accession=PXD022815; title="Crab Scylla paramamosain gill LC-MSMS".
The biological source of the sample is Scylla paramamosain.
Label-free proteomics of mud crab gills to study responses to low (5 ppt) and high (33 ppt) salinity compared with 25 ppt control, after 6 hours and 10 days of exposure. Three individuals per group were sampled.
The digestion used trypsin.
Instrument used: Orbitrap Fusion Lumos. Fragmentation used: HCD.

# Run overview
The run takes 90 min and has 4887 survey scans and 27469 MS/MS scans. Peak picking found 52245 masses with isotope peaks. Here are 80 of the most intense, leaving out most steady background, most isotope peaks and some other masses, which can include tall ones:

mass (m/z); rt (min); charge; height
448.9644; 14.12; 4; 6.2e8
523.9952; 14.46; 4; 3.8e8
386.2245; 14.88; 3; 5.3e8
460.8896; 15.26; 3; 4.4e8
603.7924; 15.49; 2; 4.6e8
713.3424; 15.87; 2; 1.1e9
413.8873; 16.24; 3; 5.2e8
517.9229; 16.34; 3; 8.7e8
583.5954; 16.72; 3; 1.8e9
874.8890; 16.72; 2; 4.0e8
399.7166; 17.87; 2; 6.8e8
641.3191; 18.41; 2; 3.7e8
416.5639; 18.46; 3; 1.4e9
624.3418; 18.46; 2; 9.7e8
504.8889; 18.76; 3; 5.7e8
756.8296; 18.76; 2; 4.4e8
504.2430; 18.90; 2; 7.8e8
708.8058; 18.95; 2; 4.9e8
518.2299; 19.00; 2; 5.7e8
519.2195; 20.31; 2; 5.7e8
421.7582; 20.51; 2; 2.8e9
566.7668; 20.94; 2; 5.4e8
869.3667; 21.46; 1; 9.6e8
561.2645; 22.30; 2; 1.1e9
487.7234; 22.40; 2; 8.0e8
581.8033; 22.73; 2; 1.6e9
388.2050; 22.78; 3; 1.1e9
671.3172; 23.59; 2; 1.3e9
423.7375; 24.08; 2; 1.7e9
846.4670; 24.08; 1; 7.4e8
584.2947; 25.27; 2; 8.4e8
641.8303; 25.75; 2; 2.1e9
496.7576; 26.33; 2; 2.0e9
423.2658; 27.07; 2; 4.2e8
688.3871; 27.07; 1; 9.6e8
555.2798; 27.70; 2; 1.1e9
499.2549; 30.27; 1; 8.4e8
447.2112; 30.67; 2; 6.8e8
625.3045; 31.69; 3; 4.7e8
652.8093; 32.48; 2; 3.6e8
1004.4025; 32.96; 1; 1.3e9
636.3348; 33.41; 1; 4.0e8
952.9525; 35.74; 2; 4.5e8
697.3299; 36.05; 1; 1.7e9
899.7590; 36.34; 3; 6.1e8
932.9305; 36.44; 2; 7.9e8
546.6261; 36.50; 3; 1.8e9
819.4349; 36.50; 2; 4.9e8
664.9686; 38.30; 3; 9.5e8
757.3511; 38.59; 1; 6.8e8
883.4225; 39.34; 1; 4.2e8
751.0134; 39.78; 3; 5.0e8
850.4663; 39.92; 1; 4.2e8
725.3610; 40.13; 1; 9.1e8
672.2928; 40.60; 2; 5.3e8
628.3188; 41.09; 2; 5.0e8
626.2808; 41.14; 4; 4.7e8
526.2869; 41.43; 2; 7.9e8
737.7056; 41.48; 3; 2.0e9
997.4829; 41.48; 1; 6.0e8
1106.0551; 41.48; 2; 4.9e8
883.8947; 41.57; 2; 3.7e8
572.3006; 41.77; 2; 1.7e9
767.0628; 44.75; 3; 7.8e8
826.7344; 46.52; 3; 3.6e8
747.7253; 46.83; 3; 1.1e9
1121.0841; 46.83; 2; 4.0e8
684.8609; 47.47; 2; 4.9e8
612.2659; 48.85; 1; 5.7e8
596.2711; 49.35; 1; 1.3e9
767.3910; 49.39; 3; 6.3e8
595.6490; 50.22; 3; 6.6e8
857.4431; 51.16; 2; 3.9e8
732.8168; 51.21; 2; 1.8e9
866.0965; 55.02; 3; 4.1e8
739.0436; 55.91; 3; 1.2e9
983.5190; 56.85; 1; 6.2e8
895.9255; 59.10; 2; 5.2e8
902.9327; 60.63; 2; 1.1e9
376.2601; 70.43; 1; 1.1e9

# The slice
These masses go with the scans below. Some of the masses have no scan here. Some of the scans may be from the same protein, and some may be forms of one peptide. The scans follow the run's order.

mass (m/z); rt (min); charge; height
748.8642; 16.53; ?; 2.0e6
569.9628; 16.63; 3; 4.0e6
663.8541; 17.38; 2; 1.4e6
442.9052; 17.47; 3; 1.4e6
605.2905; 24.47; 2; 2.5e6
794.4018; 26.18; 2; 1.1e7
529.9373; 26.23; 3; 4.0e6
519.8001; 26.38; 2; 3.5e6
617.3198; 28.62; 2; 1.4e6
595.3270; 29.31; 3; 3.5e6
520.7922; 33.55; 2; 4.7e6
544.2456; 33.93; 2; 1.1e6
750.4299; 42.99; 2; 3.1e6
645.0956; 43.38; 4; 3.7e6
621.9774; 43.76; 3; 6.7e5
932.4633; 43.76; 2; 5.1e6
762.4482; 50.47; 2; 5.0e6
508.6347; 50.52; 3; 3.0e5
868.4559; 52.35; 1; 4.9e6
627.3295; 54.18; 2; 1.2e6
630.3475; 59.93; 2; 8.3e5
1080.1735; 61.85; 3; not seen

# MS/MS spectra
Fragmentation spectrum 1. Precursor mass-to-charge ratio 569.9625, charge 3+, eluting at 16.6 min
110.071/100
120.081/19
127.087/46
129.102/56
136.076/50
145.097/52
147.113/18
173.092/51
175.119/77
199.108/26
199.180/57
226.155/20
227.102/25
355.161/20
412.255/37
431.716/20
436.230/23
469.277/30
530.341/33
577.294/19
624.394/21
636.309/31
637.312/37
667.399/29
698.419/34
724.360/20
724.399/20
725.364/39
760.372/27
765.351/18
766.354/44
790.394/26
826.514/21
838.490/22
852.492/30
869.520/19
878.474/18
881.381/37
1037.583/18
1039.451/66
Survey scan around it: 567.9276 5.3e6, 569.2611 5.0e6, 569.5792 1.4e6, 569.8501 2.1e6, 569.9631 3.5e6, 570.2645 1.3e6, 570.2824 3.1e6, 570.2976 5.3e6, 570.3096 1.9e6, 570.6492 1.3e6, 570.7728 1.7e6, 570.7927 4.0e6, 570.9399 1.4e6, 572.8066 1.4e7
Annotated peaks: 175.119 [y1], 530.341 [y4], 667.399 [y5], 173.092 [b2], 145.097 [a2], 355.161 [internal PEQ], 110.071 [imm. H]
Putative IDs: {"TATPEQAQDVHAK[Carbamyl]LR": "30%"}

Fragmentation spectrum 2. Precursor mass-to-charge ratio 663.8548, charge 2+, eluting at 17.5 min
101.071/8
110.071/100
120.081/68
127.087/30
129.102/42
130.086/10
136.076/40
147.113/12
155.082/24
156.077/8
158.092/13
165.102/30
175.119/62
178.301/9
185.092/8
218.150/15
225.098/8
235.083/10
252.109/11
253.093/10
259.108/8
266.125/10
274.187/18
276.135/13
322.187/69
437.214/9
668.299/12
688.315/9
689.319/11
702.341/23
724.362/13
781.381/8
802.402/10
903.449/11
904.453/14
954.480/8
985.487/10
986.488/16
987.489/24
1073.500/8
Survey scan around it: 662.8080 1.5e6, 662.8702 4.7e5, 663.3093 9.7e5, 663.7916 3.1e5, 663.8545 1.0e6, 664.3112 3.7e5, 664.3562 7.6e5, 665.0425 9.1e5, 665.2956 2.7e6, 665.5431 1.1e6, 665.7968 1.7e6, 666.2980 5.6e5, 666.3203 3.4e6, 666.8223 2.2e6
Annotated peaks: 147.113 [y1], 218.150 [y2], 668.299 [b6], 781.381 [b7], 129.102 [y1-H2O], 130.086 [y1-NH3], 101.071 [imm. Q], 110.071 [imm. H]
Putative IDs: {"TSHQDVLNTIAK": "90%"}

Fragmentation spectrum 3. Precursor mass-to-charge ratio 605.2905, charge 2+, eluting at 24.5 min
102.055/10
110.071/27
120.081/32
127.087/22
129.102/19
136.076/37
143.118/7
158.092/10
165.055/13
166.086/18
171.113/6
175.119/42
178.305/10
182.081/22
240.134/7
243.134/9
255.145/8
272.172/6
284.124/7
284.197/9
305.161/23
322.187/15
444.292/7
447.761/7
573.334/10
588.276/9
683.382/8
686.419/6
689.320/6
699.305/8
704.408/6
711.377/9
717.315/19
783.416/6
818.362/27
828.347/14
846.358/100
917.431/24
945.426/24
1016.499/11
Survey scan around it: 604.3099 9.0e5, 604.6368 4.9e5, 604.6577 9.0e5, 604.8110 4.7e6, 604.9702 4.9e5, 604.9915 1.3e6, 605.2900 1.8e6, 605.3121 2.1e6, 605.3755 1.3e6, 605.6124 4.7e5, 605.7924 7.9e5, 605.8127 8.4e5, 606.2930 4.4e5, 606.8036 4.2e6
Annotated peaks: 166.086 [y1], 588.276 [b5], 717.315 [b6], 846.358 [b7], 945.426 [b8], 699.305 [b6-H2O], 828.347 [b7-H2O], 102.055 [a1], 689.320 [a6], 818.362 [a7], 917.431 [a8], 120.081 [imm. F]
Putative IDs: {"ESNRTEEVVF": "99%"}

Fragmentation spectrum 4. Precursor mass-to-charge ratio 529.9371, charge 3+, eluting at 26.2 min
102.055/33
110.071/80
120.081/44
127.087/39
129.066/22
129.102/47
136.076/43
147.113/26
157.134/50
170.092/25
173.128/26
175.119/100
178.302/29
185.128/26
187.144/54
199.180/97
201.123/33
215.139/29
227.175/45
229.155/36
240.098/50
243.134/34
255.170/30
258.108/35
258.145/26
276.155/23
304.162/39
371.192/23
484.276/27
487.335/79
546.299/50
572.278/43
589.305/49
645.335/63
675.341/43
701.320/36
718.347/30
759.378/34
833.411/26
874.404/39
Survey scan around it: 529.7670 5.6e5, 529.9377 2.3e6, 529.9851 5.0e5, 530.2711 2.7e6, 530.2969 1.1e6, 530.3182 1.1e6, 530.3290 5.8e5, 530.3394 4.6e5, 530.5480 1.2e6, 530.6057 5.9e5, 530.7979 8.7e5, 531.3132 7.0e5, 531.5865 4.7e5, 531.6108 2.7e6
Annotated peaks: 175.119 [y1], 304.162 [y2], 589.305 [y4], 718.347 [y5], 227.175 [b2], 484.276 [b4], 572.278 [y4-NH3], 701.320 [y5-NH3], 199.180 [a2], 371.192 [internal IEQ], 102.055 [imm. E]
Putative IDs: {"LIEQLDSAENK[Carbamyl]ER": "90%"}

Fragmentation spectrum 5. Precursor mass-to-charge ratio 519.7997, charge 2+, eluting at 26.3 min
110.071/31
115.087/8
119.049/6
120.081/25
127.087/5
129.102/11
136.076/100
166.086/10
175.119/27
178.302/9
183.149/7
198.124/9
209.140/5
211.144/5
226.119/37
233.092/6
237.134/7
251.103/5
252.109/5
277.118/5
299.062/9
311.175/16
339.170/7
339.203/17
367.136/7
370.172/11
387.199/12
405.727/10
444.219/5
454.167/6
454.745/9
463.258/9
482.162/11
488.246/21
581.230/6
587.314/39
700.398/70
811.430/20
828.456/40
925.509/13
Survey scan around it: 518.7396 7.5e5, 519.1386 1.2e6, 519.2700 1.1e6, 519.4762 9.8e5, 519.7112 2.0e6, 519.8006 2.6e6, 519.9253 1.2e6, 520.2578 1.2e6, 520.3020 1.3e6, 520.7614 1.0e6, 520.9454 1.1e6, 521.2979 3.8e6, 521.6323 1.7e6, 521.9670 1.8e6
Annotated peaks: 175.119 [y1], 387.199 [y3], 488.246 [y4], 587.314 [y5], 700.398 [y6], 828.456 [y7], 925.509 [y8], 463.258 [y8++], 211.144 [b2], 339.203 [b3], 370.172 [y3-NH3], 811.430 [y7-NH3], 405.727 [y7-H2O++], 454.745 [y8-NH3++], 183.149 [a2], 198.124 [internal PQ-CO], 226.119 [internal PQ]
Putative IDs: {"IPQLVTPDR": "99%"}

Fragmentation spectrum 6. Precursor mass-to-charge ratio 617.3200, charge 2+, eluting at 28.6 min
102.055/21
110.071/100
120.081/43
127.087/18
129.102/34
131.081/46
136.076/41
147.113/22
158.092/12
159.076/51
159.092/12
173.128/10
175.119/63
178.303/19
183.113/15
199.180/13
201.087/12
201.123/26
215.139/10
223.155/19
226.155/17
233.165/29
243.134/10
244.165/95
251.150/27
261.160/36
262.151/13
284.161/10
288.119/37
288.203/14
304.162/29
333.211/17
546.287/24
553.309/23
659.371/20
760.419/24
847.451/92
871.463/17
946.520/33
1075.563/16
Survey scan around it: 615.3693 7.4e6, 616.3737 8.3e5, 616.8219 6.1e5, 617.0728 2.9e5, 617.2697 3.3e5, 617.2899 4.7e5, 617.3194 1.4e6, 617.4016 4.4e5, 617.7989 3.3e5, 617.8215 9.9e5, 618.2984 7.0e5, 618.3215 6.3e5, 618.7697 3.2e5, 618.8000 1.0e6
Annotated peaks: 175.119 [y1], 304.162 [y2], 546.287 [y4], 659.371 [y5], 760.419 [y6], 847.451 [y7], 946.520 [y8], 1075.563 [y9], 159.076 [b2], 288.119 [b3], 158.092 [y1-NH3], 131.081 [a2], 102.055 [imm. E]
Putative IDs: {"SAEVSTILEER": "99%"}

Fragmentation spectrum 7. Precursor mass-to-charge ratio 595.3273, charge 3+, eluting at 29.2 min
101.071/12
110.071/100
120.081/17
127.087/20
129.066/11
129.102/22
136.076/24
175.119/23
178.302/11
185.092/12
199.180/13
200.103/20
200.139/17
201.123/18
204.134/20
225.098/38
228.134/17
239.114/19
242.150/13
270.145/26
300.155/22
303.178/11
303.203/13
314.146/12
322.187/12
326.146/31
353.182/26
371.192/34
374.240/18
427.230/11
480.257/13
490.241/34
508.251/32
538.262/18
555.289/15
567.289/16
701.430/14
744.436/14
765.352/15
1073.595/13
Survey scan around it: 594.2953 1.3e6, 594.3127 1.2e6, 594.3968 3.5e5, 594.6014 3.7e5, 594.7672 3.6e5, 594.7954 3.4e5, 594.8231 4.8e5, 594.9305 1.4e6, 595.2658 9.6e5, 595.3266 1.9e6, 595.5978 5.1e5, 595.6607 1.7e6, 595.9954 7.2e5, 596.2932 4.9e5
Annotated peaks: 204.134 [y2], 303.203 [y3], 374.240 [y4], 744.436 [y8], 129.066 [b2], 200.103 [b3], 555.289 [b6], 129.102 [y1-H2O], 538.262 [b6-NH3], 101.071 [a2]
Putative IDs: {"GAAQNIIPSSTGAAK[Carbamyl]AVGK": "35%"}

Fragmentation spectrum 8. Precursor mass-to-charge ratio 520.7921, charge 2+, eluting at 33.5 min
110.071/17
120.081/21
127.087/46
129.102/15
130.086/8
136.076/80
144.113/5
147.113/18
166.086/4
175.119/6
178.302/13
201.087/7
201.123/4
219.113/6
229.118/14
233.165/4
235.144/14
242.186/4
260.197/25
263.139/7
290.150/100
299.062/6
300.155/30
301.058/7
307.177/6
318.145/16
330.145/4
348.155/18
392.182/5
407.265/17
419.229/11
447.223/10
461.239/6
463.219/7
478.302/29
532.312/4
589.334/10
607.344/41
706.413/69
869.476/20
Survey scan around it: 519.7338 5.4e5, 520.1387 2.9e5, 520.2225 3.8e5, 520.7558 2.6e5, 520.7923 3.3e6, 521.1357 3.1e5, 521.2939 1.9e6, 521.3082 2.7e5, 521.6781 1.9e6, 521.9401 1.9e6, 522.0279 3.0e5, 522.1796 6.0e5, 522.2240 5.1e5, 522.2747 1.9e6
Annotated peaks: 147.113 [y1], 260.197 [y2], 407.265 [y3], 478.302 [y4], 607.344 [y5], 706.413 [y6], 869.476 [y7], 129.102 [y1-H2O], 130.086 [y1-NH3], 242.186 [y2-H2O], 589.334 [y5-H2O], 318.145 [b2-NH3], 144.113 [a1], 307.177 [a2], 201.087 [internal EA], 201.123 [internal VE-CO], 219.113 [internal AF], 229.118 [internal VE], 235.144 [internal YV-CO], 263.139 [internal YV], 300.155 [internal VEA], 330.145 [internal EAF-H2O], 348.155 [internal EAF], 392.182 [internal YVE], 447.223 [internal VEAF], 461.239 [internal EAFL], 463.219 [internal YVEA], 120.081 [imm. F], 136.076 [imm. Y]
Putative IDs: {"K[Carbamyl]YVEAFLK": "90%"}

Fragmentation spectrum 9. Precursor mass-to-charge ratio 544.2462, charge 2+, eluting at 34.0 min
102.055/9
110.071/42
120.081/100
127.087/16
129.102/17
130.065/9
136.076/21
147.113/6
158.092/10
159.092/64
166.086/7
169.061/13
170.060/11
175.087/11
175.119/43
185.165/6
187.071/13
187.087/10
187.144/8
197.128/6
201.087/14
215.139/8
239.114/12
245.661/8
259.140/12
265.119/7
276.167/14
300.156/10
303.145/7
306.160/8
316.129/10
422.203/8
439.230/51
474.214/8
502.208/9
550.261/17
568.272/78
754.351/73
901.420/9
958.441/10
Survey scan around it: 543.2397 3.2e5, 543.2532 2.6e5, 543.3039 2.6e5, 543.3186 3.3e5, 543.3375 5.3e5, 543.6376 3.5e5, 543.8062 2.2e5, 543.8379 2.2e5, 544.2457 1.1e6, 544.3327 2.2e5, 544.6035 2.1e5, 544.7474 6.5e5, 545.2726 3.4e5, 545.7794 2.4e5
Annotated peaks: 175.119 [y1], 276.167 [y2], 439.230 [y3], 568.272 [y4], 754.351 [y5], 901.420 [y6], 958.441 [y7], 187.071 [b2], 158.092 [y1-NH3], 259.140 [y2-NH3], 422.203 [y3-NH3], 550.261 [y4-H2O], 169.061 [b2-H2O], 316.129 [b3-H2O], 502.208 [b4-H2O], 102.055 [a1], 265.119 [internal YT], 120.081 [imm. F], 136.076 [imm. Y], 159.092 [imm. W]
Putative IDs: {"EGFWEYTR": "99%"}

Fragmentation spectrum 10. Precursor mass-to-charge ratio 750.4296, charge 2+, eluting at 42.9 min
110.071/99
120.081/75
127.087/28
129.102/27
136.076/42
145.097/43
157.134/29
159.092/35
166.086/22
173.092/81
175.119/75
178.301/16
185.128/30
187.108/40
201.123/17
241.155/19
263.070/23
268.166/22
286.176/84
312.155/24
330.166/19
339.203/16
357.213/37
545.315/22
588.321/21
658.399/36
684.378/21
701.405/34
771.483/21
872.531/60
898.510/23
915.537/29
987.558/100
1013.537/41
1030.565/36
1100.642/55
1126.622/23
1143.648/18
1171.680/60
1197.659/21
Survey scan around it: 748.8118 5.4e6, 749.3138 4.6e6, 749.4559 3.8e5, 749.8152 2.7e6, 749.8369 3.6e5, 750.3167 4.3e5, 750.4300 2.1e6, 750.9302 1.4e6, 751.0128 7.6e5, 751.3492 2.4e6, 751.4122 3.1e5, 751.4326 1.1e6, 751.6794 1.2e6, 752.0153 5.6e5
Annotated peaks: 175.119 [y1], 588.321 [y4], 701.405 [y5], 915.537 [y7], 1030.565 [y8], 1143.648 [y9], 173.092 [b2], 286.176 [b3], 357.213 [b4], 684.378 [y5-NH3], 898.510 [y7-NH3], 1013.537 [y8-NH3], 1126.622 [y9-NH3], 1197.659 [y10-NH3], 268.166 [b3-H2O], 339.203 [b4-H2O], 145.097 [a2], 157.134 [internal AI-CO], 185.128 [internal AI], 312.155 [internal IDT-H2O], 330.166 [internal IDT]
Putative IDs: {"TAIAIDTIINQK[Carbamyl]R": "80%"}

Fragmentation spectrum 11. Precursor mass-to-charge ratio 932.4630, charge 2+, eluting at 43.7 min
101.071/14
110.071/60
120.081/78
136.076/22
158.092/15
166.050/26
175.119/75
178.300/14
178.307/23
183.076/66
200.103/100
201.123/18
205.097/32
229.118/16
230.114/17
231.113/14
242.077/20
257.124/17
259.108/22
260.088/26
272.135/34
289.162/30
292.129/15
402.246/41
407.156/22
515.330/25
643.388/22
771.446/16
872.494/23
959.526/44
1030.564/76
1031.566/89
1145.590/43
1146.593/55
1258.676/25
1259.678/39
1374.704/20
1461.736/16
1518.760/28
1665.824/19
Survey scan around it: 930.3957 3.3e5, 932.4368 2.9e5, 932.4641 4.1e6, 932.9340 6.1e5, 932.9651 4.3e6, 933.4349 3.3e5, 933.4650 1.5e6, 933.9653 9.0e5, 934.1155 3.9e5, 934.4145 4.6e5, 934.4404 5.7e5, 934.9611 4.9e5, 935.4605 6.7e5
Annotated peaks: 175.119 [y1], 289.162 [y2], 402.246 [y3], 515.330 [y4], 643.388 [y5], 771.446 [y6], 872.494 [y7], 959.526 [y8], 1030.564 [y9], 1145.590 [y10], 1258.676 [y11], 200.103 [b2], 158.092 [y1-NH3], 272.135 [y2-NH3], 183.076 [b2-NH3], 201.123 [internal DL-CO], 205.097 [internal FG], 229.118 [internal DL], 230.114 [internal TQ], 242.077 [internal GSD-H2O], 257.124 [internal QQ], 260.088 [internal GSD], 292.129 [internal FGS], 407.156 [internal FGSD], 101.071 [imm. Q], 120.081 [imm. F], 1031.566 [y9 iso1], 1146.593 [y10 iso1], 1259.678 [y11 iso1]
Putative IDs: {"AQFGSDLDASTQQLLNR": "99%"}

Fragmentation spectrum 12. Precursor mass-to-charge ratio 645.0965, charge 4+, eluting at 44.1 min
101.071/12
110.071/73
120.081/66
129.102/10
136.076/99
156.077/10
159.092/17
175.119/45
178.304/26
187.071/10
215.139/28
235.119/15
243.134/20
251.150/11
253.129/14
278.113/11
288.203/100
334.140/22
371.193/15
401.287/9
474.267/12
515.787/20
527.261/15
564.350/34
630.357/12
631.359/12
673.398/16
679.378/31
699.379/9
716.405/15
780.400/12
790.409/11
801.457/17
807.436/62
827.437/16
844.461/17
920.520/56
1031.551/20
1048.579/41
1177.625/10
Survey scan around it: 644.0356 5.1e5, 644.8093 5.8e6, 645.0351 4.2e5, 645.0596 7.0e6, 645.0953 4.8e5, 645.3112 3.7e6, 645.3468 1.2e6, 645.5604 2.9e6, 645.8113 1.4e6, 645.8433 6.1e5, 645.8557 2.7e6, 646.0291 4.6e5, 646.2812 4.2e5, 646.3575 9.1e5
Annotated peaks: none made
Putative IDs: unknown

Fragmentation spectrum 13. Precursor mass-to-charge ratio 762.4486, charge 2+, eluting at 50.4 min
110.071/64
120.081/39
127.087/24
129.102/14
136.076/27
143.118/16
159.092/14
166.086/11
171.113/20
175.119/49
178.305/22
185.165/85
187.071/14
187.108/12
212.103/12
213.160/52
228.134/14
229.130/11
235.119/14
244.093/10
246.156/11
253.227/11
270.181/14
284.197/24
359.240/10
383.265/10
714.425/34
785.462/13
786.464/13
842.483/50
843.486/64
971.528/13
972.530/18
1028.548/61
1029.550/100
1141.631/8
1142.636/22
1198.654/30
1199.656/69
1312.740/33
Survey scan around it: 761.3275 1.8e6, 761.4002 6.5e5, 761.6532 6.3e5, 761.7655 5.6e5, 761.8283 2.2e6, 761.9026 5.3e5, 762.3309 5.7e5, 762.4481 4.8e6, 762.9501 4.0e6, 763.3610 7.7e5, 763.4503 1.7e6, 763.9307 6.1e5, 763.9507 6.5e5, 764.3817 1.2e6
Annotated peaks: 175.119 [y1], 246.156 [y2], 359.240 [y3], 714.425 [y7], 785.462 [y8], 842.483 [y9], 971.528 [y10], 1028.548 [y11], 1141.631 [y12], 1198.654 [y13], 213.160 [b2], 383.265 [b4], 229.130 [y2-NH3], 185.165 [a2], 228.134 [internal GLG], 244.093 [internal GEG], 270.181 [internal VIG], 284.197 [internal IGL], 786.464 [y8 iso1]
Putative IDs: {"LVIGLGEGAGANILAR": "99%"}

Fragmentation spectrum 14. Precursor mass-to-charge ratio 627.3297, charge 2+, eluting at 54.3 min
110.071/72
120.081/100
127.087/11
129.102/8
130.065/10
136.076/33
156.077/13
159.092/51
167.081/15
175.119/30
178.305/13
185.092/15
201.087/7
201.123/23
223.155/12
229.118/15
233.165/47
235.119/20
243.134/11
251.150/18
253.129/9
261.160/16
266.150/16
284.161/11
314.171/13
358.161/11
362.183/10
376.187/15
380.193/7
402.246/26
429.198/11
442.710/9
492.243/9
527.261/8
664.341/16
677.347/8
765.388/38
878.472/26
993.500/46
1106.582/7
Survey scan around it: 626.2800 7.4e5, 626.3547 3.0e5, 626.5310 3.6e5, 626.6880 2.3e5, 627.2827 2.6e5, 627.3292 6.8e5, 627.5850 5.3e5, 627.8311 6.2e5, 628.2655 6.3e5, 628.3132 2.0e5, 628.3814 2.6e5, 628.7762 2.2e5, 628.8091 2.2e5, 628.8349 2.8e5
Annotated peaks: 175.119 [y1], 402.246 [y3], 664.341 [y5], 765.388 [y6], 878.472 [y7], 993.500 [y8], 1106.582 [y9], 261.160 [b2], 376.187 [b3], 233.165 [a2], 201.123 [internal LD-CO], 229.118 [internal LD], 120.081 [imm. F]
Putative IDs: {"FLDITFDNIR": "99%"}

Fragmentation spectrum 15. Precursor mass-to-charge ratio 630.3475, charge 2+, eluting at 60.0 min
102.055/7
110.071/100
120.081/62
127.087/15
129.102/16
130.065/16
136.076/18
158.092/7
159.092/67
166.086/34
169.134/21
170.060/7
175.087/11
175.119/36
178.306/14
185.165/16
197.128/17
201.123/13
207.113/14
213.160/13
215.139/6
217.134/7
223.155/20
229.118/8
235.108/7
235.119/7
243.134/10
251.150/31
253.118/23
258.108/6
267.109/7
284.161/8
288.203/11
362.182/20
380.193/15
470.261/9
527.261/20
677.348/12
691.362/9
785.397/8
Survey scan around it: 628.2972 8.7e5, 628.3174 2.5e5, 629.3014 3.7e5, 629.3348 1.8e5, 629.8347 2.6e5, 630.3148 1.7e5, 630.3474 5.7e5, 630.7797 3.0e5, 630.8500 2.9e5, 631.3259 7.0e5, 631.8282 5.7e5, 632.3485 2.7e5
Annotated peaks: 166.086 [y1], 253.118 [y2], 691.362 [y6], 213.160 [b2], 235.108 [y2-H2O], 185.165 [a2], 258.108 [internal ADA], 284.161 [internal PVS], 102.055 [imm. E], 120.081 [imm. F]
Putative IDs: {"LVVADALEPVSF": "70%"}

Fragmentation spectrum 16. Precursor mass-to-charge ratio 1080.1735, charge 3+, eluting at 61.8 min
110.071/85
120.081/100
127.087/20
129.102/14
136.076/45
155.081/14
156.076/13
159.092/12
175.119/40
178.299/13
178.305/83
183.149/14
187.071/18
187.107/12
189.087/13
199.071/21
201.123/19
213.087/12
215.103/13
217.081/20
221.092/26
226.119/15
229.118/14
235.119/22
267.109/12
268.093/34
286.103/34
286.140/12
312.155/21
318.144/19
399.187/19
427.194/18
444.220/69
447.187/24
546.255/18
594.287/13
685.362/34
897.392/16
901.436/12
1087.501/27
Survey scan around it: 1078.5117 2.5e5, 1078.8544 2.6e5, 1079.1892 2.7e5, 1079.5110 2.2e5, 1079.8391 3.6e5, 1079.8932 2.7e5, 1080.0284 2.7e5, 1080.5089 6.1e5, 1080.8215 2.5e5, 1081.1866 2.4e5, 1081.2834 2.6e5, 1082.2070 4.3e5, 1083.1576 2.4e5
Annotated peaks: 175.119 [y1], 444.220 [y4], 685.362 [y6], 901.436 [y8], 1087.501 [y10], 217.081 [b2], 427.194 [y4-NH3], 199.071 [b2-H2O], 286.103 [b3-H2O], 399.187 [b4-H2O], 546.255 [b5-H2O], 189.087 [a2], 127.087 [internal PG-CO], 155.081 [internal PG], 187.071 [internal DA], 187.107 [internal VD-CO], 201.123 [internal SL], 215.103 [internal VD], 221.092 [internal GY], 226.119 [internal QP], 229.118 [internal EV], 286.140 [internal VDA], 318.144 [internal PGY], 447.187 [internal PGYE], 120.081 [imm. F], 136.076 [imm. Y]
Putative IDs: {"DTSLFPGYEVAGTVDALGEEVGETDLQPGDR selected as M+1": "60%"}

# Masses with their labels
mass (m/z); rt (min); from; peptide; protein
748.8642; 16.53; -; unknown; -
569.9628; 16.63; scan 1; TATPEQAQDVHAK[Carbamyl]LR (only a guess); Triosephosphate isomerase (A0A1L5YRA2), if the peptide is right
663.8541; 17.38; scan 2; TSHQDVLNTIAK; ATP synthase subunit alpha (A0AAW0SJ94)
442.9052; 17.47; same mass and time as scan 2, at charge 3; TSHQDVLNTIAK; ATP synthase subunit alpha (A0AAW0SJ94)
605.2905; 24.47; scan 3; ESNRTEEVVF; Triosephosphate isomerase (A0A1L5YRA2)
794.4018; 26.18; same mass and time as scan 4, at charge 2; LIEQLDSAENK[Carbamyl]ER; N-myc downstream regulated (A0AAW0UAY8)
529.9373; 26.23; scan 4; LIEQLDSAENK[Carbamyl]ER; N-myc downstream regulated (A0AAW0UAY8)
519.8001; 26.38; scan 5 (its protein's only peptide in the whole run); IPQLVTPDR; Serpin domain-containing protein (A0AAW0SFW3) (rests on one peptide)
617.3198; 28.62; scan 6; SAEVSTILEER; ATP synthase subunit alpha (A0AAW0SJ94)
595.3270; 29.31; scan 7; GAAQNIIPSSTGAAK[Carbamyl]AVGK (only a guess); Glyceraldehyde-3-phosphate dehydrogenase (A0AAW0USP9), if the peptide is right
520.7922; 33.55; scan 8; K[Carbamyl]YVEAFLK; N-myc downstream regulated (A0AAW0UAY8)
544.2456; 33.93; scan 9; EGFWEYTR; Alcohol acetyltransferase (A0AAW0U008)
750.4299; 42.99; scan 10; TAIAIDTIINQK[Carbamyl]R (uncertain); ATP synthase subunit alpha (A0AAW0SJ94), if the peptide is right
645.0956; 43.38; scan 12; unknown; -
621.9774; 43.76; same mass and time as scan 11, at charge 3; AQFGSDLDASTQQLLNR; ATP synthase subunit alpha (A0AAW0SJ94)
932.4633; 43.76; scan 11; AQFGSDLDASTQQLLNR; ATP synthase subunit alpha (A0AAW0SJ94)
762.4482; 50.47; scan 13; LVIGLGEGAGANILAR; N-myc downstream regulated (A0AAW0UAY8)
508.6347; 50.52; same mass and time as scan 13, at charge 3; LVIGLGEGAGANILAR; N-myc downstream regulated (A0AAW0UAY8)
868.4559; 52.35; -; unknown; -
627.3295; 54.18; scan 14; FLDITFDNIR; Alcohol acetyltransferase (A0AAW0U008)
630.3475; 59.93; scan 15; LVVADALEPVSF (uncertain); Cyclic nucleotide-binding domain-containing protein (A0AAW0UDY9), if the peptide is right
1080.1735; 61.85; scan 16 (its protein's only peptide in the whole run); DTSLFPGYEVAGTVDALGEEVGETDLQPGDR selected as M+1 (uncertain); Enoyl reductase (ER) domain-containing protein (A0AAW0UNY2), if the peptide is right (rests on one peptide)

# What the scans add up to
- Scans 2, 6 and 11: 3 peptides of ATP synthase subunit alpha (O3P69_017724, A0AAW0SJ94). These scans cover residues 45-55, 444-460 and 514-525 of its 550 residues. Scan 10 may belong here too.
- Scans 4, 8 and 13: 3 peptides of N-myc downstream regulated (O3P69_004730, A0AAW0UAY8). These scans cover residues 104-119, 178-190 and 210-217 of its 346 residues.
- Scans 9 and 14: 2 peptides of Alcohol acetyltransferase (O3P69_013383, A0AAW0U008). These scans cover residues 334-341 and 448-457 of its 462 residues.